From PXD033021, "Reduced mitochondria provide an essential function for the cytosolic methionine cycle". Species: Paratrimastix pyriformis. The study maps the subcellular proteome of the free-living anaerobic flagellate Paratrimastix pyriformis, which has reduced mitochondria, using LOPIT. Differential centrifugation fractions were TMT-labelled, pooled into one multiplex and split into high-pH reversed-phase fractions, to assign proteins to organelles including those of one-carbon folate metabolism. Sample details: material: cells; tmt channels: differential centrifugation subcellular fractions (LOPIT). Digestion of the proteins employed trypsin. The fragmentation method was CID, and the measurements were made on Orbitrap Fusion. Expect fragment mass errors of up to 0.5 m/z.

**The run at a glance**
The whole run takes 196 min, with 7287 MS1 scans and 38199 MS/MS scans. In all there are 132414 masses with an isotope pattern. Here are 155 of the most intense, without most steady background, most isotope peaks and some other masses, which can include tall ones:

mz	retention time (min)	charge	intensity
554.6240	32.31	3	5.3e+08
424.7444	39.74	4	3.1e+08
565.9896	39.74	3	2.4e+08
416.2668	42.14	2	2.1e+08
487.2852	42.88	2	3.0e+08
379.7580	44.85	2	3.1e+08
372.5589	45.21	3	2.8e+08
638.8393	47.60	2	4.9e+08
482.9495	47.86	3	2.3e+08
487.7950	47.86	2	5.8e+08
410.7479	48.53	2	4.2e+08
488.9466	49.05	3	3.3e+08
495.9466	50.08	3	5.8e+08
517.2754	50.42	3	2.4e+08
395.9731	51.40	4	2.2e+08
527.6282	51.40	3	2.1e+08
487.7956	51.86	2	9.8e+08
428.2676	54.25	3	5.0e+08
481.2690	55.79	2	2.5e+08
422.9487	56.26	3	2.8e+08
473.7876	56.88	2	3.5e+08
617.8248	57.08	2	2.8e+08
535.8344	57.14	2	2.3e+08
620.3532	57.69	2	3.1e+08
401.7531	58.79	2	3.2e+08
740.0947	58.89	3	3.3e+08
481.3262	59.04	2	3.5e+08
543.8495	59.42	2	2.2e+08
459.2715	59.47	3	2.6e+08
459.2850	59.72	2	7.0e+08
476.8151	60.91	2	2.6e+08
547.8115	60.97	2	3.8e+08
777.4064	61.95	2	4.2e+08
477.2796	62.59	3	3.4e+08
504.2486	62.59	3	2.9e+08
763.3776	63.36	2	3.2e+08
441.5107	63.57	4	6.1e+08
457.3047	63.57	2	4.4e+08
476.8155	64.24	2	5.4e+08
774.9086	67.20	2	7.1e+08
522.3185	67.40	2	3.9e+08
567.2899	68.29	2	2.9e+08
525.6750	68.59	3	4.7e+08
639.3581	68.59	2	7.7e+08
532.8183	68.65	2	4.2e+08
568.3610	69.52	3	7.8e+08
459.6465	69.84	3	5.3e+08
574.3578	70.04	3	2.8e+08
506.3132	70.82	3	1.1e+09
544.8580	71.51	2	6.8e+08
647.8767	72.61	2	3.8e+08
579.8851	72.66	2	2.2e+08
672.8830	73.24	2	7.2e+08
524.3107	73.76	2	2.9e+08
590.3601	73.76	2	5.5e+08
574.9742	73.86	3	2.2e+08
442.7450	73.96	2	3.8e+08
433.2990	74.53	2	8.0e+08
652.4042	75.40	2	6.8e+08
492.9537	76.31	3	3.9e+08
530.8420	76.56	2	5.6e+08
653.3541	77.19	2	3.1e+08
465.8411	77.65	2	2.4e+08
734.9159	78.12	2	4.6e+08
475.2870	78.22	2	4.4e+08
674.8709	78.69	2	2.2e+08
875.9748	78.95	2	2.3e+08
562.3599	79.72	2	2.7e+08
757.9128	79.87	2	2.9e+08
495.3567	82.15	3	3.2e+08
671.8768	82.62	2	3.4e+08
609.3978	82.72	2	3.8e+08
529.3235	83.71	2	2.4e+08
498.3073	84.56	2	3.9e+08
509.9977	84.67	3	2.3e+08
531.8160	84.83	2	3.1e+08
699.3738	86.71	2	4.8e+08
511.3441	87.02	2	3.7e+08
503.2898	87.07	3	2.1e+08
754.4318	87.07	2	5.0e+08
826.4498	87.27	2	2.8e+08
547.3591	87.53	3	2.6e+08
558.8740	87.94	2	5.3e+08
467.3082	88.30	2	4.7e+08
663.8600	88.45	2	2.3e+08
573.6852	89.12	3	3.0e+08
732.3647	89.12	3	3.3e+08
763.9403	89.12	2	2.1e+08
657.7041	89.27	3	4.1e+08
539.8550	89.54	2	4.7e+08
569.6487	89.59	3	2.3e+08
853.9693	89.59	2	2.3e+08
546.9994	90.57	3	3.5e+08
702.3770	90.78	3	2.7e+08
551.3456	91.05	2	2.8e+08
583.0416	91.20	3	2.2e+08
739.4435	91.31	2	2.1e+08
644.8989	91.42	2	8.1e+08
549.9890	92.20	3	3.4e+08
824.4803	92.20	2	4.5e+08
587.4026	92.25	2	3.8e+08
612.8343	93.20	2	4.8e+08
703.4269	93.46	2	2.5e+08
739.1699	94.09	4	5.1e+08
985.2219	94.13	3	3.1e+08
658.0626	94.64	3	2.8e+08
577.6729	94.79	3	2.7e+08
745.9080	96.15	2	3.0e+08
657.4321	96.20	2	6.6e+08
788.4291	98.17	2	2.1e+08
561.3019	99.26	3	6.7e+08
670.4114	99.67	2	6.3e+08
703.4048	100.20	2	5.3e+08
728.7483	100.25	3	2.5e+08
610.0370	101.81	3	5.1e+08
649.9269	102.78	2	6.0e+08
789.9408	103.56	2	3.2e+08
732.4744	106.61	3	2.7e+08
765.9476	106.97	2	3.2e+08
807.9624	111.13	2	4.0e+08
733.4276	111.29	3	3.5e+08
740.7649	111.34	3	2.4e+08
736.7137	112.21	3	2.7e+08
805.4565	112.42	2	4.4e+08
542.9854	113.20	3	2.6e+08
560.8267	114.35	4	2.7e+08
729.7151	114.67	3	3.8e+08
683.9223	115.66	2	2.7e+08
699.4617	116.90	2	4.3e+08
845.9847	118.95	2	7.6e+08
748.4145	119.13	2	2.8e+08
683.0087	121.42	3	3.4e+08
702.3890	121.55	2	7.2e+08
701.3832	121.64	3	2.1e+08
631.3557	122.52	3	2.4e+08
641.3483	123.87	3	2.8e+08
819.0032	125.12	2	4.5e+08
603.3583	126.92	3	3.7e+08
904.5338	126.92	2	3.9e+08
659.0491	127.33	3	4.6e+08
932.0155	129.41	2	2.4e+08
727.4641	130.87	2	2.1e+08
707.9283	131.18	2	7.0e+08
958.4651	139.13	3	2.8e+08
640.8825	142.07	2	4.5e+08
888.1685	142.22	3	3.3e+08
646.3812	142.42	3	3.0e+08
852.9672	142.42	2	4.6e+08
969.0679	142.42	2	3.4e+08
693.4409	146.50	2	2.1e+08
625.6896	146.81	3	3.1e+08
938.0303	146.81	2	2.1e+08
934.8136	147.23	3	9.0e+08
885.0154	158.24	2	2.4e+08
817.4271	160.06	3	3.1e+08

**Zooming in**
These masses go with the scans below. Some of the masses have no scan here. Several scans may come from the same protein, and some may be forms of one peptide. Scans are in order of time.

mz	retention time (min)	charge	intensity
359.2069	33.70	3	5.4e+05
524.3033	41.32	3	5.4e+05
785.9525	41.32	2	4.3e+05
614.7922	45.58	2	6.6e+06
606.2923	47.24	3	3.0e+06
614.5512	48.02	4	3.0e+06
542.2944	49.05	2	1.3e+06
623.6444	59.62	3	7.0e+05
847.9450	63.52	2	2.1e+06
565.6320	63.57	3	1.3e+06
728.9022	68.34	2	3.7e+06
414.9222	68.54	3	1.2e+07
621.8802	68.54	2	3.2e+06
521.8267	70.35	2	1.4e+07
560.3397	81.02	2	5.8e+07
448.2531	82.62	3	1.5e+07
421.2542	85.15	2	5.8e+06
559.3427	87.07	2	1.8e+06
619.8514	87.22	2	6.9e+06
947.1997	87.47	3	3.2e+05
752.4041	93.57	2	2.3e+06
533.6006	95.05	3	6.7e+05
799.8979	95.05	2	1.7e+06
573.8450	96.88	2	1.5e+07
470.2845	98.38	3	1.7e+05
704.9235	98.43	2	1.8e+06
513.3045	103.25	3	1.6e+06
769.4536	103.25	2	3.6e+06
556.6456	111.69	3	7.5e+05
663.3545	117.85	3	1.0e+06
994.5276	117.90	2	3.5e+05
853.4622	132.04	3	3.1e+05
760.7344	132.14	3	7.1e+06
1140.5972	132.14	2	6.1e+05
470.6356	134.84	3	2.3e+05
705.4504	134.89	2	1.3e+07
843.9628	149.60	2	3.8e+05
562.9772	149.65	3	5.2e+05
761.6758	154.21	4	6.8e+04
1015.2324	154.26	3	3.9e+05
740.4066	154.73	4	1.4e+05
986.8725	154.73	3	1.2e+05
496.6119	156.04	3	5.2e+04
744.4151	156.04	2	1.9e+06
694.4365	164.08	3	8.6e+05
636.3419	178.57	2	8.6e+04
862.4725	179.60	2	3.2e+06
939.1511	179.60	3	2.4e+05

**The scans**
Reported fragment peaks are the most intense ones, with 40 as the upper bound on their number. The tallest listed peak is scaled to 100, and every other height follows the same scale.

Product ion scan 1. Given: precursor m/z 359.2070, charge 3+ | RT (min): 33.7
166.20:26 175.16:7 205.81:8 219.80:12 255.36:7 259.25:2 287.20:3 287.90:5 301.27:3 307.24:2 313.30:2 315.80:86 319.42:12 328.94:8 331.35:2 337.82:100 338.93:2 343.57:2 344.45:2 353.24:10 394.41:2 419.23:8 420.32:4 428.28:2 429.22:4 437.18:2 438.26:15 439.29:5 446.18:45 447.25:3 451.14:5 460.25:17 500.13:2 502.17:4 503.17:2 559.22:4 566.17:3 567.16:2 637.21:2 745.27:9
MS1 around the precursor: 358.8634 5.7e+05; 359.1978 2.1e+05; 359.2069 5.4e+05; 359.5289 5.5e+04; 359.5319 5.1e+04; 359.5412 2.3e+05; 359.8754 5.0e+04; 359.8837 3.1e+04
Ions assigned:
175.16 y1 +R
315.80 y5²⁺
446.18 b2 +[TMT6plex]-TD
337.82 b4²⁺ +EV
451.14 b6²⁺ +AR
166.20 y2²⁺ or b1²⁺
745.27 b5 or y6
353.24 precursor-H2O³⁺
447.25 b2 iso1
Top candidate: [TMT6plex]-TDEVARR
Assignment confidence: likely
Runners-up: [TMT6plex]-ASELDRR (long shot)
Source protein: Signal recognition particle receptor subunit beta (PAPYR_1395, A0ABQ8USW6), if the peptide is right

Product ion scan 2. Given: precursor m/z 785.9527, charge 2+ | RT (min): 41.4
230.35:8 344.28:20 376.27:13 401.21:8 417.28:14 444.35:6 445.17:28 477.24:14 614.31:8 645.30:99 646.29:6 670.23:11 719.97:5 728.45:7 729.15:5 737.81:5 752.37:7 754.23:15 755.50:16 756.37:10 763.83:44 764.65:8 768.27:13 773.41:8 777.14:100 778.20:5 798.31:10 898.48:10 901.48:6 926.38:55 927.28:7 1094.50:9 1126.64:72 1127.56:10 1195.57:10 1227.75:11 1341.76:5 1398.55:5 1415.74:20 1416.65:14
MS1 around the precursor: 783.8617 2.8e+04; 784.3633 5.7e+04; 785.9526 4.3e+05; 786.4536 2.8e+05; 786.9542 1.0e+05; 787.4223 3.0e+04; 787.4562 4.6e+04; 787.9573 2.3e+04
Ions assigned:
376.27 y1 +K[TMT6plex]
477.24 y2 +T
645.30 y4 +PA
773.41 y5 +Q
901.48 y6 +Q
1126.64 y8 +PQ
1227.75 y9 +T
614.31 y9²⁺
344.28 b1 +[TMT6plex]-N
445.17 b2 +T
670.23 b4 +PQ
798.31 b5 +Q
926.38 b6 +Q
1094.50 b8 +PA
1195.57 b9 +T
417.28 a2
898.48 a6
777.14 precursor-H2O²⁺
646.29 y4 iso1
927.28 b6 iso1
1127.56 y8 iso1
Top candidate: [TMT6plex]-NTPQQQPATK[TMT6plex]
Assignment confidence: near certain
Source protein: Ribosome production factor 1 (PAPYR_6219, A0ABQ8UI52)

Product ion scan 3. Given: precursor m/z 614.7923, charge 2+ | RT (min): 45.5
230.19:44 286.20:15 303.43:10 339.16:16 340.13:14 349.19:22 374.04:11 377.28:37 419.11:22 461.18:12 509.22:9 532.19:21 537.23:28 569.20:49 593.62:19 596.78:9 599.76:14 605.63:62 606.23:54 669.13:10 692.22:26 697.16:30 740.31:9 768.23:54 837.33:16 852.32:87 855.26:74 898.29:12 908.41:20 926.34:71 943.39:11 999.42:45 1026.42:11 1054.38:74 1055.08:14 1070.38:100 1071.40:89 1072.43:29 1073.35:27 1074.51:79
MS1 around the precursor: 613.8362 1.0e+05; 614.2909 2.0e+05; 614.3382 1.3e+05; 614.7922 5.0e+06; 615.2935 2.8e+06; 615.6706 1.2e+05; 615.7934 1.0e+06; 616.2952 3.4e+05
Ions assigned:
374.04 y3 +AQR
461.18 y4 +S
532.19 y5 +A
692.22 y6 +C[Carbamidomethyl]
852.32 y7 +C[Carbamidomethyl]
377.28 b1 +[TMT6plex]-F
537.23 b2 +C[Carbamidomethyl]
697.16 b3 +C[Carbamidomethyl]
768.23 b4 +A
855.26 b5 +S
926.34 b6 +A
1054.38 b7 +Q
837.33 b5-H2O
908.41 b6-H2O
349.19 a1
509.22 a2
669.13 a3
740.31 a4
898.29 a6
1026.42 a7
605.63 precursor-H2O²⁺
Top candidate: [TMT6plex]-FC[Carbamidomethyl]C[Carbamidomethyl]ASAQR
Assignment confidence: near certain
Source protein: Signal recognition particle receptor subunit beta (PAPYR_1395, A0ABQ8USW6)

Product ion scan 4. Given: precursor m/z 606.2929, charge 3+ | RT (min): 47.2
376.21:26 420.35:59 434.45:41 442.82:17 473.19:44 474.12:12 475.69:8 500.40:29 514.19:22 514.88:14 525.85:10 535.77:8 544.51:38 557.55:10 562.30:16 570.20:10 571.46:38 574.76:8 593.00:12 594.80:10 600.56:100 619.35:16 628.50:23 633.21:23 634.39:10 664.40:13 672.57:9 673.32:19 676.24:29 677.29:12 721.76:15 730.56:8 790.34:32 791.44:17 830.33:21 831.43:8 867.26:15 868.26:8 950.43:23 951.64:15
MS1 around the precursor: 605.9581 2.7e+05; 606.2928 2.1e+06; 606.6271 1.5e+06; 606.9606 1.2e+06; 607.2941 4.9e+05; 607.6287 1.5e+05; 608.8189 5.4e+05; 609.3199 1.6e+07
Ions assigned:
376.21 y1 +K[TMT6plex]
562.30 y2 +W
619.35 y3 +G
676.24 y4 +G
790.34 y5 +N
950.43 y6 +C[Carbamidomethyl]
475.69 y6²⁺
544.51 y7²⁺ +H
593.00 y8²⁺ +P
730.56 y10²⁺ +DC[Carbamidomethyl]
473.19 b2 +[TMT6plex]-QD
633.21 b3 +C[Carbamidomethyl]
867.26 b5 +PH
434.45 b5²⁺
514.19 b6²⁺ +C[Carbamidomethyl]
571.46 b7²⁺ +N
628.50 b9²⁺ +GG
600.56 precursor-H2O³⁺
474.12 b2 iso1
634.39 b3 iso1
677.29 y4 iso1
791.44 y5 iso1
868.26 b5 iso1
Top candidate: [TMT6plex]-QDC[Carbamidomethyl]PHC[Carbamidomethyl]NGGWK[TMT6plex]
Assignment confidence: near certain
Source protein: Histidine kinase (PAPYR_703, A0ABQ8UZ95)

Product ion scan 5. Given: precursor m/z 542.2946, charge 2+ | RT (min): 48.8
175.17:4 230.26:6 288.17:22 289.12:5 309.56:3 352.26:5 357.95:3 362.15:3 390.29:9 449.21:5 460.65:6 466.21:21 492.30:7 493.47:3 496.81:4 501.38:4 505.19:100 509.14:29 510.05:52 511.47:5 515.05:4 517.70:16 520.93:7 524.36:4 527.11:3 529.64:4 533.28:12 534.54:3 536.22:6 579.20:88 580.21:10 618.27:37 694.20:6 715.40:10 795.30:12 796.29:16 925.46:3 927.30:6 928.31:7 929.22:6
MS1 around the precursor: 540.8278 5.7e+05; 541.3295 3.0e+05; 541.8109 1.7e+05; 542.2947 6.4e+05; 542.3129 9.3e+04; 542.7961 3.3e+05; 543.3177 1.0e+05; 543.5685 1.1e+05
Ions assigned:
175.17 y1 +R
466.21 y4 +PPP
579.20 y5 +L
390.29 b1 +[TMT6plex]-C[Carbamidomethyl]
505.19 b2 +D
618.27 b3 +L
715.40 b4 +P
352.26 y3-NH3
449.21 y4-NH3
362.15 a1
533.28 precursor-H2O²⁺
580.21 y5 iso1
Top candidate: [TMT6plex]-C[Carbamidomethyl]DLPPPR
Assignment confidence: near certain
Source protein: Splicing factor (PAPYR_3681, A0ABQ8USE9)

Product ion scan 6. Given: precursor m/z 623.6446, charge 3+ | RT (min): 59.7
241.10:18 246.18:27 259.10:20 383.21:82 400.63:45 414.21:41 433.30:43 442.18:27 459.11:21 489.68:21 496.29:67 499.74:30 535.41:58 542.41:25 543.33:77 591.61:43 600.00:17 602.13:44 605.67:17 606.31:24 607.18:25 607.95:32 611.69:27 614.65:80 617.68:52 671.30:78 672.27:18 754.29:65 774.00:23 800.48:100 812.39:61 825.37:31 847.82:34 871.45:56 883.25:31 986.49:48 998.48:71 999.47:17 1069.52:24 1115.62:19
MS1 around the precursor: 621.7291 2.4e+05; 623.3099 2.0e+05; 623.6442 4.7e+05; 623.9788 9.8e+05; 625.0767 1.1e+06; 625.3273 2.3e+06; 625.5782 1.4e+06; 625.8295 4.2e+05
Ions assigned:
246.18 y2 +AR
383.21 y3 +H
496.29 y4 +L
754.29 y6 +EE
442.18 y7²⁺ +E
998.48 y8 +D
499.74 y8²⁺
1069.52 y9 +A
535.41 y9²⁺
600.00 y10²⁺ +E
414.21 b2 +[TMT6plex]-LA
543.33 b3 +E
671.30 b4 +Q
800.48 b5 +E
871.45 b6 +A
986.49 b7 +D
1115.62 b8 +E
812.39 b12²⁺
847.82 b13²⁺ +A
617.68 precursor-H2O³⁺
672.27 b4 iso1
999.47 y8 iso1
Top candidate: [TMT6plex]-LAEQEADEEELHAR
Assignment confidence: near certain
Source protein: Uncharacterized protein (PAPYR_13529, A0ABQ8U067)

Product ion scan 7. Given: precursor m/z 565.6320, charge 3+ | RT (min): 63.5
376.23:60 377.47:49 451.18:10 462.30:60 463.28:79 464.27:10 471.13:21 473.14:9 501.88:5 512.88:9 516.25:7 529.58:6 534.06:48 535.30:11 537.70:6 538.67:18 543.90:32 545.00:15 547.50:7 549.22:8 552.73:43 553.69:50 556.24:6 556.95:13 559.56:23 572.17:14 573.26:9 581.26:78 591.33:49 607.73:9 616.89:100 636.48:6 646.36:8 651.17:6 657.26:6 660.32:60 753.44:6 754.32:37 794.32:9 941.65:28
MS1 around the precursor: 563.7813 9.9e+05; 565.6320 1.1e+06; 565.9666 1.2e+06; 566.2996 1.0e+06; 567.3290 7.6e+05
Ions assigned:
376.23 y1 +K[TMT6plex]
463.28 y2 +S
534.06 y3 +A
591.33 y4 +G
754.32 y5 +Y
451.18 y6²⁺ +M[Oxidation]
501.88 y7²⁺ +T
473.14 b3 +[TMT6plex]-ATA
636.48 b4 +Y
794.32 b6 +GT
941.65 b7 +M[Oxidation]
471.13 b7²⁺
552.73 b8²⁺ +Y
581.26 b9²⁺ +G
616.89 b10²⁺ +A
660.32 b11²⁺ +S
516.25 y3-H2O
462.30 b7-H2O²⁺
543.90 b8-H2O²⁺
572.17 b9-H2O²⁺
607.73 b10-H2O²⁺
651.17 b11-H2O²⁺
559.56 precursor-H2O³⁺
464.27 y2 iso1
Top candidate: [TMT6plex]-ATAYGTM[Oxidation]YGASK[TMT6plex]
Assignment confidence: near certain
Source protein: Oxidoreductase (PAPYR_10855, A0ABQ8U529)

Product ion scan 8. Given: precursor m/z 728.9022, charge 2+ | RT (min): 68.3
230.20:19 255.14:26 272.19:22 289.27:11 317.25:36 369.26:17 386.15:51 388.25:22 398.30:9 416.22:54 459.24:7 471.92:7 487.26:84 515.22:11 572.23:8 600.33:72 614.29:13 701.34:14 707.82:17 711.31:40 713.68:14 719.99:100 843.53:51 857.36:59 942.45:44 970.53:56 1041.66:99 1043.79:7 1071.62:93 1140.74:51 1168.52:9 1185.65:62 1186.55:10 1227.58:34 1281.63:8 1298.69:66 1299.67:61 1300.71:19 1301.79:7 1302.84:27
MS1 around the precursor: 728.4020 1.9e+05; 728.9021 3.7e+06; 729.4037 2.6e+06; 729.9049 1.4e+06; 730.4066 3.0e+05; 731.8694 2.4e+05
Ions assigned:
272.19 y2 +PR
386.15 y3 +N
515.22 y4 +E
614.29 y5 +V
857.36 y7 +EN
970.53 y8 +I
1041.66 y9 +A
1140.74 y10 +V
317.25 b1 +[TMT6plex]-S
416.22 b2 +V
487.26 b3 +A
600.33 b4 +I
843.53 b6 +EN
942.45 b7 +V
471.92 b7²⁺
1071.62 b8 +E
1185.65 b9 +N
255.14 y2-NH3
369.26 y3-NH3
398.30 b2-H2O
1168.52 b9-NH3
289.27 a1
388.25 a2
459.24 a3
572.23 a4
1043.79 a8
719.99 precursor-H2O²⁺
1186.55 b9 iso1
Top candidate: [TMT6plex]-SVAIENVENPR
Assignment confidence: near certain
Source protein: Oxidoreductase (PAPYR_10855, A0ABQ8U529)

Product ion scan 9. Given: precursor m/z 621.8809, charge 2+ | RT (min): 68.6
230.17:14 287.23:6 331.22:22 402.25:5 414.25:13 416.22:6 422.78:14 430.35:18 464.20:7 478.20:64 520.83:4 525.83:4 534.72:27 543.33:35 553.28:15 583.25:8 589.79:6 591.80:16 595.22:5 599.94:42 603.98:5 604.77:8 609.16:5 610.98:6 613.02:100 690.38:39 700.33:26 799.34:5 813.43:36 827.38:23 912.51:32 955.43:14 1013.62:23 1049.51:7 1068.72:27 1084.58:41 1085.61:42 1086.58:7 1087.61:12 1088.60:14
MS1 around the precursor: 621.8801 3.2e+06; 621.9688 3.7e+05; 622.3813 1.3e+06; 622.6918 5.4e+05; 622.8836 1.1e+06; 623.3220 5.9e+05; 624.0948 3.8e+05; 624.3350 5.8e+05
Ions assigned:
416.22 y3 +QLR
553.28 y4 +H
700.33 y5 +F
813.43 y6 +L
912.51 y7 +V
331.22 b1 +[TMT6plex]-T
430.35 b2 +V
543.33 b3 +L
690.38 b4 +F
827.38 b5 +H
414.25 b5²⁺
955.43 b6 +Q
478.20 b6²⁺
1068.72 b7 +L
534.72 b7²⁺
402.25 a2
613.02 precursor-H2O²⁺
Top candidate: [TMT6plex]-TVLFHQLR
Assignment confidence: near certain
Source protein: Signal recognition particle receptor subunit beta (PAPYR_1395, A0ABQ8USW6)

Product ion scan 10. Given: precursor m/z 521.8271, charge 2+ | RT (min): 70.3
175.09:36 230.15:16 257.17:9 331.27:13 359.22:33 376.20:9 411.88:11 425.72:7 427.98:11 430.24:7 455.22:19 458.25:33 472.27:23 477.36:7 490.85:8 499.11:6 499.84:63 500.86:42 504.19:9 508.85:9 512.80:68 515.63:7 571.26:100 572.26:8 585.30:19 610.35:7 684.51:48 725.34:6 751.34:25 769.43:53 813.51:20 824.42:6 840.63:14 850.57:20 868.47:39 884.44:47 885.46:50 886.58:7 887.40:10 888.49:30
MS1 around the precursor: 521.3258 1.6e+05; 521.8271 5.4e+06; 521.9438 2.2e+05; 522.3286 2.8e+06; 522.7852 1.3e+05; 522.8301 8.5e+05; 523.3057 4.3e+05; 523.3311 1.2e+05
Ions assigned:
175.09 y1 +R
472.27 y4 +PTV
585.30 y5 +L
684.51 y6 +V
359.22 b1 +[TMT6plex]-E
458.25 b2 +V
571.26 b3 +L
769.43 b5 +PT
868.47 b6 +V
257.17 y2-NH3
455.22 y4-NH3
751.34 b5-H2O
850.57 b6-H2O
331.27 a1
430.24 a2
512.80 precursor-H2O²⁺
572.26 b3 iso1
Top candidate: [TMT6plex]-EVLPTVR
Assignment confidence: near certain
Source protein: Signal recognition particle receptor subunit beta (PAPYR_1395, A0ABQ8USW6)

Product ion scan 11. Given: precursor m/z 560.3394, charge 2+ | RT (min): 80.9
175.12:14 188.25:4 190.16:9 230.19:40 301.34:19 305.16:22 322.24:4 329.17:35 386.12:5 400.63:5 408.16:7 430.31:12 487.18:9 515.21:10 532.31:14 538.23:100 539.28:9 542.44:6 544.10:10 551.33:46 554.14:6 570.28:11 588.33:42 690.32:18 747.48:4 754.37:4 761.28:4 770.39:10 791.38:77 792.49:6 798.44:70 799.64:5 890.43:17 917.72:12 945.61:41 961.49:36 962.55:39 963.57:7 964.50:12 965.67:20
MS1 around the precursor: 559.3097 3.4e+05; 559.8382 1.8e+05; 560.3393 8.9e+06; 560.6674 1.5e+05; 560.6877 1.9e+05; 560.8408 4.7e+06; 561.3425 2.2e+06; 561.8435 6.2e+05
Ions assigned:
175.12 y1 +R
322.24 y2 +F
532.31 y4 +PI
690.32 y6 +GT
791.38 y7 +T
329.17 b1 +[TMT6plex]-V
430.31 b2 +T
487.18 b3 +G
588.33 b4 +T
798.44 b6 +PI
945.61 b7 +F
305.16 y2-NH3
515.21 y4-NH3
570.28 b4-H2O
301.34 a1
551.33 precursor-H2O²⁺
792.49 y7 iso1
Top candidate: [TMT6plex]-VTGTPIFR
Assignment confidence: near certain
Source protein: Histidine kinase (PAPYR_703, A0ABQ8UZ95)

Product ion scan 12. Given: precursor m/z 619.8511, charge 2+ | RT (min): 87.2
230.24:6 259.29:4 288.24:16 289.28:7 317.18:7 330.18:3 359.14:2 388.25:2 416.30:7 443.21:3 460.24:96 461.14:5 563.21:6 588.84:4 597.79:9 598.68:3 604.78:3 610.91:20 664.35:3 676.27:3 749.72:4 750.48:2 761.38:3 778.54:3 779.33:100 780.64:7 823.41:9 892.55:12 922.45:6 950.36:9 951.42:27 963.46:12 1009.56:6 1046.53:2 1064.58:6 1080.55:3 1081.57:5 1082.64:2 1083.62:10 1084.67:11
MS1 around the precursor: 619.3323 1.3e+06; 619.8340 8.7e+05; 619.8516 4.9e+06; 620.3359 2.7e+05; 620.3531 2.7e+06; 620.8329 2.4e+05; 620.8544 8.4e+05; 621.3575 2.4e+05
Ions assigned:
460.24 y4
288.24 y5²⁺ +D
676.27 y6 +T
823.41 y7 +F
922.45 y8 +V
317.18 b1 +[TMT6plex]-S
416.30 b2 +V
563.21 b3 +F
664.35 b4 +T
779.33 b5 +D
892.55 b6 +I
963.46 b7 +A
1064.58 b8 +T
330.18 y3-NH3
443.21 y4-NH3
761.38 b5-H2O
1046.53 b8-H2O
388.25 a2
610.91 precursor-H2O²⁺
461.14 y4 iso1
Top candidate: [TMT6plex]-SVFTDIATR
Assignment confidence: near certain
Source protein: Ribosome production factor 1 (PAPYR_6219, A0ABQ8UI52)

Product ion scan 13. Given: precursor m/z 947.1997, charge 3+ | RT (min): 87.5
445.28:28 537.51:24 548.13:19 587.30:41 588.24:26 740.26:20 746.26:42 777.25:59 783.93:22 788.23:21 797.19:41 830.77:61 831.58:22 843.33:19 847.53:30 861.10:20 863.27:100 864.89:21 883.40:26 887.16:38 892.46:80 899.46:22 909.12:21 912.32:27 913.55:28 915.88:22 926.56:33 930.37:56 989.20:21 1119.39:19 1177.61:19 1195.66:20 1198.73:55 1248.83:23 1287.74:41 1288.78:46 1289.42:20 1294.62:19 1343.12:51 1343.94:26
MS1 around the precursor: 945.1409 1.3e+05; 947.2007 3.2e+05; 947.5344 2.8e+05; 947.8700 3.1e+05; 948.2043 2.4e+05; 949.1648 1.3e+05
Against scan 2, this peptide measures about 1268.69 Da heavier. The peaks in common include that scan's b2, b6 and b9. Shifted by that mass, divided by the ion's charge: scan 2's y9²⁺ to 1248.83 (y21²⁺ here).
Ions assigned:
1287.74 y12
909.12 y15²⁺ +ATK[TMT6plex]
1248.83 y21²⁺
445.28 b2 +[TMT6plex]-NT
926.56 b6
1195.66 b9 +PAT
777.25 b10²⁺ +K[TMT6plex]
861.10 b12²⁺ +PA
797.19 b18³⁺
1294.62 b20²⁺ +VV
863.27 b20³⁺
892.46 b21³⁺ +S
1177.61 b9-H2O
Top candidate: [TMT6plex]-NTPQQQPATK[TMT6plex]PATRPLNSVVSF
Assignment confidence: very likely
Source protein: Ribosome production factor 1 (PAPYR_6219, A0ABQ8UI52)

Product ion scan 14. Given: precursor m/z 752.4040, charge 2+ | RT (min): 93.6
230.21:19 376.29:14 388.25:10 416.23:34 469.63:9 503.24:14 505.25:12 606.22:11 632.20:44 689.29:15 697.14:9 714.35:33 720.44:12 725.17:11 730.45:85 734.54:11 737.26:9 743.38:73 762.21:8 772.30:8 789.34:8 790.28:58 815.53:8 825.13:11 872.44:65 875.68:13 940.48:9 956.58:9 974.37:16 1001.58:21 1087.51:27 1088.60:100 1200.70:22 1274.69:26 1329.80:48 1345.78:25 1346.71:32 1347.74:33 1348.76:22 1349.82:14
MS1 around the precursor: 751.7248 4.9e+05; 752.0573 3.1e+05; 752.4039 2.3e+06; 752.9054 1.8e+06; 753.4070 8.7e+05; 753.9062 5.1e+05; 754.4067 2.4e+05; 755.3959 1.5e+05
Ions assigned:
714.35 y6
815.53 y7 +T
872.44 y8 +G
1001.58 y9 +E
1088.60 y10 +S
416.23 b1 +[TMT6plex]-W
503.24 b2 +S
632.20 b3 +E
689.29 b4 +G
790.28 b5 +T
974.37 b7 +PS
1087.51 b8 +L
1200.70 b9 +I
1329.80 b10 +E
772.30 b5-H2O
956.58 b7-H2O
388.25 a1
743.38 precursor-H2O²⁺
Top candidate: [TMT6plex]-WSEGTPSLIER
Assignment confidence: near certain
Source protein: Nuclear pore complex protein (PAPYR_4894, A0ABQ8UQW8)

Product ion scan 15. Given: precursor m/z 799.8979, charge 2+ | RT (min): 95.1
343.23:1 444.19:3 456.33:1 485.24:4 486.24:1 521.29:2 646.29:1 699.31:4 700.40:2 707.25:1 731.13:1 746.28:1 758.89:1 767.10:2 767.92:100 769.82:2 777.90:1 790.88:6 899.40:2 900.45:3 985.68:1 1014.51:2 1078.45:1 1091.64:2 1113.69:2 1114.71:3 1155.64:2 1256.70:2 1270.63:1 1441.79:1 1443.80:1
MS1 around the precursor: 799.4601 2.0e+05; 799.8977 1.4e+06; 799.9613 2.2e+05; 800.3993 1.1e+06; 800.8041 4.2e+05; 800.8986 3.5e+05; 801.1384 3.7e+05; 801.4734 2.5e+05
Ions assigned:
521.29 y4
1155.64 y10
444.19 b2 +[TMT6plex]-VD
646.29 b4 +AM
1078.45 b8
790.88 precursor-H2O²⁺
Top candidate: [TMT6plex]-VDAMM[Oxidation]VGEFAQR
Assignment confidence: very likely
Runners-up: [TMT6plex]-VDAM[Oxidation]MVGEFAQR (long shot)
Source protein: Histidine kinase (PAPYR_703, A0ABQ8UZ95)

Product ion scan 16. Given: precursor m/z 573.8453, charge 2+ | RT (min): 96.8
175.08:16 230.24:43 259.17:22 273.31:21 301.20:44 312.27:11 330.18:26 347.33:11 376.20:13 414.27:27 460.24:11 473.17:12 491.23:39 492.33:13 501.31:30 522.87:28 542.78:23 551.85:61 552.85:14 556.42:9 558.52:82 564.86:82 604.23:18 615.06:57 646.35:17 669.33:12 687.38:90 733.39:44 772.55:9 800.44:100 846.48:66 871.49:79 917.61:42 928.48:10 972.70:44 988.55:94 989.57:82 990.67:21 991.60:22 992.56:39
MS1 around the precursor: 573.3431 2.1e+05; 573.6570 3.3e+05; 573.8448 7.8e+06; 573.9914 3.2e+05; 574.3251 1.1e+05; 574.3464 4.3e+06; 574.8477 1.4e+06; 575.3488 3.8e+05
Ions assigned:
175.08 y1 +R
347.33 y3 +AT
460.24 y4 +I
646.35 y5 +W
733.39 y6 +S
846.48 y7 +L
301.20 b1 +[TMT6plex]-A
414.27 b2 +L
501.31 b3 +S
687.38 b4 +W
800.44 b5 +I
871.49 b6 +A
972.70 b7 +T
259.17 y2-NH3
330.18 y3-NH3
669.33 b4-H2O
273.31 a1
473.17 a3
564.86 precursor-H2O²⁺
Top candidate: [TMT6plex]-ALSWIATR
Assignment confidence: near certain
Source protein: Signal recognition particle receptor subunit beta (PAPYR_1395, A0ABQ8USW6)

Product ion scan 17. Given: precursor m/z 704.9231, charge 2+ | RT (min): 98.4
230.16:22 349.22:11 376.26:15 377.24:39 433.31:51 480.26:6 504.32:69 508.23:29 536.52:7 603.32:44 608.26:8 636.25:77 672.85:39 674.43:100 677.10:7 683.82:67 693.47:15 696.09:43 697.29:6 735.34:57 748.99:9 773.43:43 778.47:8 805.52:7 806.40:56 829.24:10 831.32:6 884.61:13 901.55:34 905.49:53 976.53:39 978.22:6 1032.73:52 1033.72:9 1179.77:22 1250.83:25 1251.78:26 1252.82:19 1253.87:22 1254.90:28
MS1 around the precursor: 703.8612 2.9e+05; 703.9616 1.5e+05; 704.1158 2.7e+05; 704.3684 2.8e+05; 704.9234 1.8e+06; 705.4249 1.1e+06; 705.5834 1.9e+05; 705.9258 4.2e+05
Ions assigned:
376.26 y1 +K[TMT6plex]
433.31 y2 +G
504.32 y3 +A
603.32 y4 +V
674.43 y5 +A
773.43 y6 +V
901.55 y7 +Q
1032.73 y8 +M
377.24 b1 +[TMT6plex]-F
508.23 b2 +M
636.25 b3 +Q
735.34 b4 +V
806.40 b5 +A
905.49 b6 +V
976.53 b7 +A
884.61 y7-NH3
349.22 a1
480.26 a2
608.26 a3
778.47 a5
696.09 precursor-H2O²⁺
1033.72 y8 iso1
Top candidate: [TMT6plex]-FMQVAVAGK[TMT6plex]
Assignment confidence: near certain
Source protein: Spectrin beta chain (PAPYR_6314, A0ABQ8UGY5)

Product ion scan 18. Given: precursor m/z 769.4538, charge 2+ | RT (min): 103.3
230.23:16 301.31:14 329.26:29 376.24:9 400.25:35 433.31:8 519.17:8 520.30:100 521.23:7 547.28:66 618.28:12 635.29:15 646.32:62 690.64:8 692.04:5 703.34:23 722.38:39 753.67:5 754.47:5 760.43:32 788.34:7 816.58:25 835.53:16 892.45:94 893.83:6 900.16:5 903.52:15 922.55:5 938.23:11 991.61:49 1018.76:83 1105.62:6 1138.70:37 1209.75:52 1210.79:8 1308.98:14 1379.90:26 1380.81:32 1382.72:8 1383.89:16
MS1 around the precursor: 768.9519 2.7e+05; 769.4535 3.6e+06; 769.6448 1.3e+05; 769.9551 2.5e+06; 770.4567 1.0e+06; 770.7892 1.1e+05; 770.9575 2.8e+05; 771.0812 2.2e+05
Ions assigned:
376.24 y1 +K[TMT6plex]
433.31 y2 +G
520.30 y3 +S
635.29 y4 +D
722.38 y5 +S
835.53 y6 +L
892.45 y7 +G
991.61 y8 +V
1138.70 y9 +F
1209.75 y10 +A
329.26 b1 +[TMT6plex]-V
400.25 b2 +A
547.28 b3 +F
646.32 b4 +V
703.34 b5 +G
816.58 b6 +L
903.52 b7 +S
1018.76 b8 +D
1105.62 b9 +S
301.31 a1
519.17 a3
618.28 y4-NH3 or a4
760.43 precursor-H2O²⁺
521.23 y3 iso1
1210.79 y10 iso1
Top candidate: [TMT6plex]-VAFVGLSDSGK[TMT6plex]
Assignment confidence: near certain
Source protein: Signal recognition particle receptor subunit beta (PAPYR_1395, A0ABQ8USW6)

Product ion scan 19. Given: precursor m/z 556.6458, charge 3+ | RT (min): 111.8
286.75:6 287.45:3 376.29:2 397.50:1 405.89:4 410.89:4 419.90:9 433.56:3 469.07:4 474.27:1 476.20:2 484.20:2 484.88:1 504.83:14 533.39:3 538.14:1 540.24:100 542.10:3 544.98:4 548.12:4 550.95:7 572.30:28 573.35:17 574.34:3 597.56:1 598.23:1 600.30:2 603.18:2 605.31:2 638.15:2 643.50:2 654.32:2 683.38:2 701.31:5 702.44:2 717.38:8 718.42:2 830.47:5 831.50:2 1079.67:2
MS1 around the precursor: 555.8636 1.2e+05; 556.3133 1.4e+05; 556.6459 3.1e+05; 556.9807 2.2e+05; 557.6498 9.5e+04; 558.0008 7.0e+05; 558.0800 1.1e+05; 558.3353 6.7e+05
Ions assigned:
717.38 y5
830.47 y6 +L
484.20 y7²⁺ +H
701.31 b4
419.90 b5²⁺ +H
533.39 b7²⁺ +LN
410.89 b5-H2O²⁺
572.30 a3
550.95 precursor-H2O³⁺
702.44 b4 iso1
718.42 y5 iso1
831.50 y6 iso1
Top candidate: [TMT6plex]-LWATHLNEIWR
Assignment confidence: near certain
Source protein: Uncharacterized protein (PAPYR_11332, A0ABQ8U3X9)

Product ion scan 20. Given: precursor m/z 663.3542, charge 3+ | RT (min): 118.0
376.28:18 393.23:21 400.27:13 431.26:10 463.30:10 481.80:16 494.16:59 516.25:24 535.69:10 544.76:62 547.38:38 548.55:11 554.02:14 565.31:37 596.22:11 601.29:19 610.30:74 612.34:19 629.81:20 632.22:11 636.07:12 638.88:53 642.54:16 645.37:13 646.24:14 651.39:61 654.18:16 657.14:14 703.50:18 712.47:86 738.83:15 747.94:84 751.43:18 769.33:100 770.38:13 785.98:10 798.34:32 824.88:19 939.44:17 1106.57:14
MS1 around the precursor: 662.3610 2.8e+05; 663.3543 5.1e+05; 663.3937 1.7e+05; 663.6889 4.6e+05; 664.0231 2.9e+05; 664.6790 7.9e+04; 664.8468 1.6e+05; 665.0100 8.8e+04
Ions assigned:
393.23 y3 +AM[Oxidation]R
494.16 y4 +T
565.31 y5 +A
769.33 y7 +GF
939.44 y9 +GI
400.27 b2 +[TMT6plex]-VA
547.38 b3 +F
1106.57 b10
554.02 b10²⁺
610.30 b11²⁺ +I
638.88 b12²⁺ +G
747.94 b14²⁺ +FA
798.34 b15²⁺ +T
751.43 y7-H2O
642.54 b4-H2O
544.76 b10-H2O²⁺
703.50 b13-H2O²⁺
712.47 y6 or b13²⁺
548.55 b3 iso1
770.38 y7 iso1
Top candidate: [TMT6plex]-VAFISGGTSGIGFATAM[Oxidation]R
Assignment confidence: near certain
Source protein: Oxidoreductase (PAPYR_10855, A0ABQ8U529)

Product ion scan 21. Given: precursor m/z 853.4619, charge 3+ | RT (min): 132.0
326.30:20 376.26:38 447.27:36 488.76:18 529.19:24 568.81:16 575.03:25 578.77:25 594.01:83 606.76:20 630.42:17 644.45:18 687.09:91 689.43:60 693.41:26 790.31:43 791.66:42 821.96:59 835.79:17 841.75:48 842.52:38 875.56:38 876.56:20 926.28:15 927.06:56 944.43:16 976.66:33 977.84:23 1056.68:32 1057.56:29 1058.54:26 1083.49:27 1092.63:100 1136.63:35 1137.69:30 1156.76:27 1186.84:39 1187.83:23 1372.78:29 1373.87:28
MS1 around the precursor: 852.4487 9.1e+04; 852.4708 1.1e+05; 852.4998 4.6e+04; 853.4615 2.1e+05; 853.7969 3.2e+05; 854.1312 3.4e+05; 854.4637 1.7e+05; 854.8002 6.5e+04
Ions assigned:
376.26 y1 +K[TMT6plex]
447.27 y2 +A
689.43 y4 +NQ
875.56 y5 +W
976.66 y6 +T
488.76 y6²⁺
1186.84 y8 +PL
594.01 y8²⁺
644.45 y9²⁺ +T
630.42 b4
790.31 b5 +C[Carbamidomethyl]
944.43 b7 +PG
1156.76 b9 +LV
578.77 b9²⁺
1372.78 b11 +DT
687.09 b11²⁺
791.66 b13²⁺ +PL
1056.68 b17²⁺
876.56 y5 iso1
977.84 y6 iso1
1187.83 y8 iso1
1373.87 b11 iso1
Top candidate: [TMT6plex]-VN[Deamidated]SVC[Carbamidomethyl]PGLVDTPLTWNQAK[TMT6plex]
Assignment confidence: very likely
Source protein: Oxidoreductase (PAPYR_10855, A0ABQ8U529)

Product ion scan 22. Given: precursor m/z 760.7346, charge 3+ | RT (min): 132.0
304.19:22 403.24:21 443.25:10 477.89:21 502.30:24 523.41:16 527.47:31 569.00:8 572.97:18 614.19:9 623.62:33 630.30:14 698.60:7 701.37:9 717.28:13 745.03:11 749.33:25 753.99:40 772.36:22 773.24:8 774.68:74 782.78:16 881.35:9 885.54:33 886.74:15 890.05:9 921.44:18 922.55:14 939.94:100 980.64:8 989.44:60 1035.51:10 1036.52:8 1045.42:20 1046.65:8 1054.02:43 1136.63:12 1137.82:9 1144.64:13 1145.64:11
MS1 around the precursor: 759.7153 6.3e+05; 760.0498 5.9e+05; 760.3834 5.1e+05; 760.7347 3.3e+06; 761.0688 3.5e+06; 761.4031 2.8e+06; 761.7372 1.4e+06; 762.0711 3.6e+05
Ions assigned:
304.19 y2 +ER
403.24 y3 +V
502.30 y4 +V
717.28 y6 +SQ
774.68 y7 +G
921.44 y8 +F
1035.51 y9 +N
1136.63 y10 +T
569.00 y10²⁺
698.60 y12²⁺ +C[Carbamidomethyl]V
701.37 b5
772.36 b6 +A
885.54 b7 +L
1045.42 b8 +C[Carbamidomethyl]
523.41 b8²⁺
1144.64 b9 +V
572.97 b9²⁺
623.62 b10²⁺ +T
753.99 b12²⁺ +NF
782.78 b13²⁺ +G
890.05 b15²⁺ +SQ
989.44 b17²⁺ +VV
1054.02 b18²⁺ +E
745.03 b12-H2O²⁺
630.30 y5 or b4
939.94 y17²⁺ or b16²⁺
773.24 b6 iso1
886.74 b7 iso1
1036.52 y9 iso1
1137.82 y10 iso1
1145.64 b9 iso1
Top candidate: [TMT6plex]-ATLDAALC[Carbamidomethyl]VTNFGSQVVER
Assignment confidence: near certain
Source protein: Actin-related protein 2/3 complex subunit 4 (PAPYR_2149, A0ABQ8UVG5)

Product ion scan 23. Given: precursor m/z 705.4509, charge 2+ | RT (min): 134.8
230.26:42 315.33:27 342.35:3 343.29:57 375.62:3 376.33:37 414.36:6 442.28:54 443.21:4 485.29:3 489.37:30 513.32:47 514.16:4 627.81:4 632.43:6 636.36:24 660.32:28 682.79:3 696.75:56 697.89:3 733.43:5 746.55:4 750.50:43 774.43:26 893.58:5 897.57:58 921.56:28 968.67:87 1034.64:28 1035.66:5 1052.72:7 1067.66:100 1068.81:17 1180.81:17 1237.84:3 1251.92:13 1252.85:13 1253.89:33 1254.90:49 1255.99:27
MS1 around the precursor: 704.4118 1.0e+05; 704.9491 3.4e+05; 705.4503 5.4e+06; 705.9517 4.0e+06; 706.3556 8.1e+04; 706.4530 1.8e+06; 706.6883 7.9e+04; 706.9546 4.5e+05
Ions assigned:
376.33 y1 +K[TMT6plex]
489.37 y2 +L
636.36 y3 +F
750.50 y4 +N
375.62 y4²⁺
897.57 y5 +F
968.67 y6 +A
1067.66 y7 +V
343.29 b1 +[TMT6plex]-I
442.28 b2 +V
513.32 b3 +A
660.32 b4 +F
774.43 b5 +N
921.56 b6 +F
1034.64 b7 +L
733.43 y4-NH3
315.33 a1
414.36 a2
632.43 a4
746.55 a5
893.58 a6
696.75 precursor-H2O²⁺
443.21 b2 iso1
514.16 b3 iso1
1035.66 b7 iso1
1068.81 y7 iso1
Top candidate: [TMT6plex]-IVAFNFLK[TMT6plex]
Assignment confidence: near certain
Source protein: Actin-related protein 2/3 complex subunit 4 (PAPYR_2149, A0ABQ8UVG5)

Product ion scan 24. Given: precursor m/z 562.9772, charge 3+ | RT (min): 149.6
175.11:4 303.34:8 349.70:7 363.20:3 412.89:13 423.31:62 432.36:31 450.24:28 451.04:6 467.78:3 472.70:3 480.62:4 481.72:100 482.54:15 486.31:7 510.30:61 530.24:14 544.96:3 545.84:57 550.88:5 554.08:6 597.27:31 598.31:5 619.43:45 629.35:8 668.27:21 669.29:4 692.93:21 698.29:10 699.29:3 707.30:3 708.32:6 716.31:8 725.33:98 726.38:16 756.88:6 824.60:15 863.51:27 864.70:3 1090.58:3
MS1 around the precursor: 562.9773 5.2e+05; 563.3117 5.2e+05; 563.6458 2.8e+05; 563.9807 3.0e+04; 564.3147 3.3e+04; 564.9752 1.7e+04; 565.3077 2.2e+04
Ions assigned:
175.11 y1 +R
303.34 y2 +Q
450.24 y3 +F
597.27 y4 +F
668.27 y5 +A
725.33 y6 +G
363.20 y6²⁺
824.60 y7 +V
412.89 y7²⁺
486.31 y8²⁺ +F
530.24 b3 +[TMT6plex]-NSV
629.35 b4 +V
716.31 b5 +S
863.51 b6 +F
432.36 b6²⁺
481.72 b7²⁺ +V
510.30 b8²⁺ +G
1090.58 b9 +A
545.84 b9²⁺
619.43 b10²⁺ +F
692.93 b11²⁺ +F
756.88 b12²⁺ +Q
708.32 y6-NH3
698.29 b5-H2O
423.31 b6-H2O²⁺
472.70 b7-H2O²⁺
451.04 y3 iso1
598.31 y4 iso1
669.29 y5 iso1
726.38 y6 iso1
864.70 b6 iso1
Top candidate: [TMT6plex]-NSVVSFVGAFFQR
Assignment confidence: near certain
Source protein: Ribosome production factor 1 (PAPYR_6219, A0ABQ8UI52)

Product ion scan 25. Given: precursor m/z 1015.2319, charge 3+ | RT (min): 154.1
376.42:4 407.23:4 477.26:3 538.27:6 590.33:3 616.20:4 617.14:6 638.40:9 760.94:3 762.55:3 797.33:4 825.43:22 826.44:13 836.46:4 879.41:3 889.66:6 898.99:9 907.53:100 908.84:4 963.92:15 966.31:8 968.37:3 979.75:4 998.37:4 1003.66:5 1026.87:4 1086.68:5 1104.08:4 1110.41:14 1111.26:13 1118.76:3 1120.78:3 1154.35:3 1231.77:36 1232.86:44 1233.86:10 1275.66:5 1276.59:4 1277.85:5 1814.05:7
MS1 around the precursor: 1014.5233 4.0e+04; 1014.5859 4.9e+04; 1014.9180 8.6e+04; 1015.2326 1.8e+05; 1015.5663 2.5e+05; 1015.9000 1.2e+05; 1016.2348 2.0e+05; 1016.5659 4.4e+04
Ions assigned:
376.42 y1 +K[TMT6plex]
477.26 y2 +T
590.33 y3 +L
836.46 y5 +DM
1275.66 y9
638.40 y9²⁺
963.92 y15²⁺
1110.41 y18²⁺ +PPV
825.43 b5
1118.76 b8 +PPV
1231.77 b9 +L
826.44 b5 iso1
1276.59 y9 iso1
Top candidate: [TMT6plex]-QEQPLPPVLPPVEDPLTQDMLTK[TMT6plex]
Assignment confidence: very likely
Source protein: Nuclear pore complex protein (PAPYR_4894, A0ABQ8UQW8)

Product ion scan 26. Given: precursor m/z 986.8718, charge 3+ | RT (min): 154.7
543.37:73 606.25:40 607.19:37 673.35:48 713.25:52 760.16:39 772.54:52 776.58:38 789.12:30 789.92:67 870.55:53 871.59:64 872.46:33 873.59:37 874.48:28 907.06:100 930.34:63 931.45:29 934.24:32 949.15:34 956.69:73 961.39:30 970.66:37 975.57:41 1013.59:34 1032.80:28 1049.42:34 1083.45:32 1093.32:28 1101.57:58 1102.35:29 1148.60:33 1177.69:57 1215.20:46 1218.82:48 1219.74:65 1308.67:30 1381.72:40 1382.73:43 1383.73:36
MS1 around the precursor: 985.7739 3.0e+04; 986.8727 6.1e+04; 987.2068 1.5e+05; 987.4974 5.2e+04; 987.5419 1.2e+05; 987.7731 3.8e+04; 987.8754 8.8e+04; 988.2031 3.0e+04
Ions assigned:
606.25 y6
776.58 y8 +GI
1218.82 y13
1381.72 y14 +Y
760.16 y15²⁺ +H
873.59 y18²⁺ +GGL
930.34 y19²⁺ +L
673.35 b5
772.54 b6 +V
871.59 b7 +V
789.92 b14²⁺
872.46 b7 iso1
1382.73 y14 iso1
Top candidate: [TMT6plex]-STIAAVVNDLGGLHYAVNSAGIGGFLGR
Assignment confidence: very likely
Source protein: Oxidoreductase (PAPYR_10855, A0ABQ8U529)

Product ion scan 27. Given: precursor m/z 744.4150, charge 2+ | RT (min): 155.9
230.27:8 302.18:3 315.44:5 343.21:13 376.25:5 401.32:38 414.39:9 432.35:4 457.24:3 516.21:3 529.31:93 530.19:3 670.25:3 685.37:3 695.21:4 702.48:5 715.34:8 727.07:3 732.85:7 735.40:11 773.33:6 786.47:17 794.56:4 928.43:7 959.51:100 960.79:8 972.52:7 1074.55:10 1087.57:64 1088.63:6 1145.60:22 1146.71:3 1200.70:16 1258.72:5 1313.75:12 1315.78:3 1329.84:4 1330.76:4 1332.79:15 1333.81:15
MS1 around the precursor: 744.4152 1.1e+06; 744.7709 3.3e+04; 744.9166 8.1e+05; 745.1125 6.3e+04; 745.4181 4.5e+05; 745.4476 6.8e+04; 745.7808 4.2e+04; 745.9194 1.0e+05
Ions assigned:
401.32 y3 +LIR
516.21 y4 +D
702.48 y5 +W
773.33 y6 +A
959.51 y7 +W
1074.55 y8 +D
1145.60 y9 +A
343.21 b1 +[TMT6plex]-L
414.39 b2 +A
529.31 b3 +D
715.34 b4 +W
786.47 b5 +A
972.52 b6 +W
1087.57 b7 +D
1200.70 b8 +L
1313.75 b9 +I
685.37 y5-NH3
735.40 precursor-H2O²⁺
530.19 b3 iso1
1088.63 b7 iso1
1146.71 y9 iso1
Top candidate: [TMT6plex]-LADWAWDLIR
Assignment confidence: near certain
Source protein: Ribosome production factor 1 (PAPYR_6219, A0ABQ8UI52)

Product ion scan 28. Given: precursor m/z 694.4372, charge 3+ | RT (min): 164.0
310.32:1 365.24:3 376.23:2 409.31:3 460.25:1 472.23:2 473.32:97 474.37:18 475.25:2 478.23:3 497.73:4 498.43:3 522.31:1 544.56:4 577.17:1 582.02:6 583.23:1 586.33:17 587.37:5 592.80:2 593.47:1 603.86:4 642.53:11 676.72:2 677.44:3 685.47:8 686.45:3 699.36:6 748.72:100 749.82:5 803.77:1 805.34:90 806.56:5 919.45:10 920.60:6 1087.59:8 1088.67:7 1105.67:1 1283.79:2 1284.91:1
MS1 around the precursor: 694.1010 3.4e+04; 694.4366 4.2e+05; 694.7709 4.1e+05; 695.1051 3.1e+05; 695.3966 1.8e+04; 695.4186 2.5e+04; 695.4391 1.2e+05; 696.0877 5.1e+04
Ions assigned:
473.32 y2 +PK[TMT6plex]
642.53 y7²⁺
699.36 y8²⁺ +L
805.34 b10²⁺ or y10²⁺
474.37 y2 iso1
Top candidate: [TMT6plex]-ELDPLK[TMT6plex]IQRGPK[TMT6plex]
Assignment confidence: long shot
Source protein: DNA polymerase delta catalytic subunit (PAPYR_11880, A0ABQ8U2V6), if the peptide is right

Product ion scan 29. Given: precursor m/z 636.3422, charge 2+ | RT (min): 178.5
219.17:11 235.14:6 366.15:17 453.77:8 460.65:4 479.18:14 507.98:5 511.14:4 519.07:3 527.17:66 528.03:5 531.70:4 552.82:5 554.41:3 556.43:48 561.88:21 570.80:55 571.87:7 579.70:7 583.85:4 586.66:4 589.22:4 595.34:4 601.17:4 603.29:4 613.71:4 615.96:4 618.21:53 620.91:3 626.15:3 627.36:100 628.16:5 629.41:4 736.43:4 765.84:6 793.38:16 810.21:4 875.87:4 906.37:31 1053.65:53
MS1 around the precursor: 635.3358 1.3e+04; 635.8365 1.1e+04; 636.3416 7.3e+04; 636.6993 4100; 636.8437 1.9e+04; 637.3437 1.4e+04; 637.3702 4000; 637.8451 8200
Ions assigned: no assignments
Top candidate: unassigned

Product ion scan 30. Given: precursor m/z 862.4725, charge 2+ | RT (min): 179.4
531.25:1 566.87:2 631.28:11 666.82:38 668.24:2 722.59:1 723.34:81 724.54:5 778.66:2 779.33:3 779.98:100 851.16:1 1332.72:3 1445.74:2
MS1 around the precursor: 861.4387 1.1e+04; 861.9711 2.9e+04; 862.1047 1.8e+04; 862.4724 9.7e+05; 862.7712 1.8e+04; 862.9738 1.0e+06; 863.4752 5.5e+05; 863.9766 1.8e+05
Ions assigned:
631.28 b9²⁺
1332.72 b10 +A
1445.74 b11 +I
Top candidate: [TMT6plex]-ILSPYEEAEAIIF
Assignment confidence: toss-up
Source protein: Oxidoreductase (PAPYR_10855, A0ABQ8U529), if the peptide is right

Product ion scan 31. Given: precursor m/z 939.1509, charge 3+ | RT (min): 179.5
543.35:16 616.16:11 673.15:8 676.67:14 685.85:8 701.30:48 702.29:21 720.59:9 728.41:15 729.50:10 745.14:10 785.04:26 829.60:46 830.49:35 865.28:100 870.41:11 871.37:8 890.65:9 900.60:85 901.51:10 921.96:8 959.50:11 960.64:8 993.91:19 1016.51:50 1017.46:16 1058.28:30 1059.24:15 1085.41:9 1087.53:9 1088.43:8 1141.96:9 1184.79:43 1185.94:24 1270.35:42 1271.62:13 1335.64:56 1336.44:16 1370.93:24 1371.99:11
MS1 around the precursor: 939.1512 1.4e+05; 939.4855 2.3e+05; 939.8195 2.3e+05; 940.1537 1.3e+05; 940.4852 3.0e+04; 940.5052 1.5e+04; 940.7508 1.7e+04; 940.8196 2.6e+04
Ions assigned:
701.30 y6
959.50 y8 +EE
1016.51 y9 +G
1087.53 y10 +A
728.41 b5
1184.79 b9
1271.62 b10 +S
1370.93 b11 +V
685.85 b11²⁺
829.60 b14²⁺ +SEA
865.28 b15²⁺ +A
900.60 b16²⁺ +A
993.91 b18²⁺ +GE
1058.28 b19²⁺ +E
1141.96 b21²⁺ +PA
1335.64 b24²⁺ +SWI
720.59 b12-H2O²⁺
785.04 b13-H2O²⁺
702.29 y6 iso1
960.64 y8 iso1
1017.46 y9 iso1
1371.99 b11 iso1
Top candidate: [TMT6plex]-LQGEAPFLVSVSEAAAGEEPASWIQ
Assignment confidence: very likely
Source protein: Ribosome production factor 1 (PAPYR_6219, A0ABQ8UI52)

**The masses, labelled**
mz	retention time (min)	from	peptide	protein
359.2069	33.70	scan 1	[TMT6plex]-TDEVARR (uncertain)	Signal recognition particle receptor subunit beta (A0ABQ8USW6), if the peptide is right
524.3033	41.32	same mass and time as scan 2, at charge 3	[TMT6plex]-NTPQQQPATK[TMT6plex]	Ribosome production factor 1 (A0ABQ8UI52)
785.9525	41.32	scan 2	[TMT6plex]-NTPQQQPATK[TMT6plex]	Ribosome production factor 1 (A0ABQ8UI52)
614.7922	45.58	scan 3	[TMT6plex]-FC[Carbamidomethyl]C[Carbamidomethyl]ASAQR	Signal recognition particle receptor subunit beta (A0ABQ8USW6)
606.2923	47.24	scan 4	[TMT6plex]-QDC[Carbamidomethyl]PHC[Carbamidomethyl]NGGWK[TMT6plex]	Histidine kinase (A0ABQ8UZ95)
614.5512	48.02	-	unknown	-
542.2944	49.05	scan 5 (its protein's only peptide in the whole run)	[TMT6plex]-C[Carbamidomethyl]DLPPPR	Splicing factor (A0ABQ8USE9) (rests on one peptide)
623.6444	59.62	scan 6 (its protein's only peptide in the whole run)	[TMT6plex]-LAEQEADEEELHAR	Uncharacterized protein (A0ABQ8U067) (rests on one peptide)
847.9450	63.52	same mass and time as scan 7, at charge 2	[TMT6plex]-ATAYGTM[Oxidation]YGASK[TMT6plex]	Oxidoreductase (A0ABQ8U529)
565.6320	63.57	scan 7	[TMT6plex]-ATAYGTM[Oxidation]YGASK[TMT6plex]	Oxidoreductase (A0ABQ8U529)
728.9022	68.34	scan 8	[TMT6plex]-SVAIENVENPR	Oxidoreductase (A0ABQ8U529)
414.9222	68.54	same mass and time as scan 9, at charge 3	[TMT6plex]-TVLFHQLR	Signal recognition particle receptor subunit beta (A0ABQ8USW6)
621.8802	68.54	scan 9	[TMT6plex]-TVLFHQLR	Signal recognition particle receptor subunit beta (A0ABQ8USW6)
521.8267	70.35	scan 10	[TMT6plex]-EVLPTVR	Signal recognition particle receptor subunit beta (A0ABQ8USW6)
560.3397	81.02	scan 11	[TMT6plex]-VTGTPIFR	Histidine kinase (A0ABQ8UZ95)
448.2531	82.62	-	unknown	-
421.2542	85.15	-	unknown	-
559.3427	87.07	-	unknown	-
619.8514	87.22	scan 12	[TMT6plex]-SVFTDIATR	Ribosome production factor 1 (A0ABQ8UI52)
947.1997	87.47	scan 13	[TMT6plex]-NTPQQQPATK[TMT6plex]PATRPLNSVVSF	Ribosome production factor 1 (A0ABQ8UI52)
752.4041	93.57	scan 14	[TMT6plex]-WSEGTPSLIER	Nuclear pore complex protein (A0ABQ8UQW8)
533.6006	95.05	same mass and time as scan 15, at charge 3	[TMT6plex]-VDAMM[Oxidation]VGEFAQR (site uncertain)	Histidine kinase (A0ABQ8UZ95)
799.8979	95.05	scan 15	[TMT6plex]-VDAMM[Oxidation]VGEFAQR (site uncertain)	Histidine kinase (A0ABQ8UZ95)
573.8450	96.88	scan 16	[TMT6plex]-ALSWIATR	Signal recognition particle receptor subunit beta (A0ABQ8USW6)
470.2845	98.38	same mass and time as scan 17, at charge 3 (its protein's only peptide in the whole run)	[TMT6plex]-FMQVAVAGK[TMT6plex]	Spectrin beta chain (A0ABQ8UGY5) (rests on one peptide)
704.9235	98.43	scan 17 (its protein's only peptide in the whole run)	[TMT6plex]-FMQVAVAGK[TMT6plex]	Spectrin beta chain (A0ABQ8UGY5) (rests on one peptide)
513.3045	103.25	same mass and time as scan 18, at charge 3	[TMT6plex]-VAFVGLSDSGK[TMT6plex]	Signal recognition particle receptor subunit beta (A0ABQ8USW6)
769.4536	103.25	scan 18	[TMT6plex]-VAFVGLSDSGK[TMT6plex]	Signal recognition particle receptor subunit beta (A0ABQ8USW6)
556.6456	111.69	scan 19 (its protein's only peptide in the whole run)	[TMT6plex]-LWATHLNEIWR	Uncharacterized protein (A0ABQ8U3X9) (rests on one peptide)
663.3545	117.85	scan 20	[TMT6plex]-VAFISGGTSGIGFATAM[Oxidation]R	Oxidoreductase (A0ABQ8U529)
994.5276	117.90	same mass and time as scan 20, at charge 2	[TMT6plex]-VAFISGGTSGIGFATAM[Oxidation]R	Oxidoreductase (A0ABQ8U529)
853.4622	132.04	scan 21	[TMT6plex]-VN[Deamidated]SVC[Carbamidomethyl]PGLVDTPLTWNQAK[TMT6plex]	Oxidoreductase (A0ABQ8U529)
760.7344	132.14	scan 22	[TMT6plex]-ATLDAALC[Carbamidomethyl]VTNFGSQVVER	Actin-related protein 2/3 complex subunit 4 (A0ABQ8UVG5)
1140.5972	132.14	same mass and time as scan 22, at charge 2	[TMT6plex]-ATLDAALC[Carbamidomethyl]VTNFGSQVVER	Actin-related protein 2/3 complex subunit 4 (A0ABQ8UVG5)
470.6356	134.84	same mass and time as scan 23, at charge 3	[TMT6plex]-IVAFNFLK[TMT6plex]	Actin-related protein 2/3 complex subunit 4 (A0ABQ8UVG5)
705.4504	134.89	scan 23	[TMT6plex]-IVAFNFLK[TMT6plex]	Actin-related protein 2/3 complex subunit 4 (A0ABQ8UVG5)
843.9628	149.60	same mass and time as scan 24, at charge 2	[TMT6plex]-NSVVSFVGAFFQR	Ribosome production factor 1 (A0ABQ8UI52)
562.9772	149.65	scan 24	[TMT6plex]-NSVVSFVGAFFQR	Ribosome production factor 1 (A0ABQ8UI52)
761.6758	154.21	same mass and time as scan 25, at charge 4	[TMT6plex]-QEQPLPPVLPPVEDPLTQDMLTK[TMT6plex]	Nuclear pore complex protein (A0ABQ8UQW8)
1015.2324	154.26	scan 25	[TMT6plex]-QEQPLPPVLPPVEDPLTQDMLTK[TMT6plex]	Nuclear pore complex protein (A0ABQ8UQW8)
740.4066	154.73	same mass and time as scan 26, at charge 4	[TMT6plex]-STIAAVVNDLGGLHYAVNSAGIGGFLGR	Oxidoreductase (A0ABQ8U529)
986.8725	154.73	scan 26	[TMT6plex]-STIAAVVNDLGGLHYAVNSAGIGGFLGR	Oxidoreductase (A0ABQ8U529)
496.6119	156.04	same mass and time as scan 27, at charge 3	[TMT6plex]-LADWAWDLIR	Ribosome production factor 1 (A0ABQ8UI52)
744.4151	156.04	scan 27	[TMT6plex]-LADWAWDLIR	Ribosome production factor 1 (A0ABQ8UI52)
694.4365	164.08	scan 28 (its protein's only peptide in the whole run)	[TMT6plex]-ELDPLK[TMT6plex]IQRGPK[TMT6plex] (only a guess)	DNA polymerase delta catalytic subunit (A0ABQ8U2V6), if the peptide is right (rests on one peptide)
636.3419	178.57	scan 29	unknown	-
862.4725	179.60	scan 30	[TMT6plex]-ILSPYEEAEAIIF (uncertain)	Oxidoreductase (A0ABQ8U529), if the peptide is right
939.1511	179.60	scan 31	[TMT6plex]-LQGEAPFLVSVSEAAAGEEPASWIQ	Ribosome production factor 1 (A0ABQ8UI52)

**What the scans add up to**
- Scans 2, 12, 13, 24, 27 and 31: 6 peptides of Ribosome production factor 1 (PAPYR_6219, A0ABQ8UI52). These scans cover residues 1369-1377, 1410-1438 and 1447-1481 of its 1488 residues.
- Scans 3, 9, 10, 16 and 18: 5 peptides of Signal recognition particle receptor subunit beta (PAPYR_1395, A0ABQ8USW6). These scans cover residues 34-52, 99-105, 239-246 and 255-262 of its 262 residues. Scan 1 may belong here too.
- Scans 4, 11 and 15: 3 peptides of Histidine kinase (PAPYR_703, A0ABQ8UZ95). These scans cover residues 319-329, 420-431 and 445-452 of its 2527 residues.
- Scans 7, 8, 20, 21 and 26: 5 peptides of Oxidoreductase (PAPYR_10855, A0ABQ8U529). These scans cover residues 33-50, 103-130, 184-195, 204-214 and 217-235 of its 308 residues. Scan 30 may belong here too.
- Scans 14 and 25: 2 peptides of Nuclear pore complex protein (PAPYR_4894, A0ABQ8UQW8). These scans cover residues 522-532 and 559-581 of its 716 residues.
- Scans 22 and 23: 2 peptides of Actin-related protein 2/3 complex subunit 4 (PAPYR_2149, A0ABQ8UVG5). These scans cover residues 510-528 and 655-662 of its 666 residues.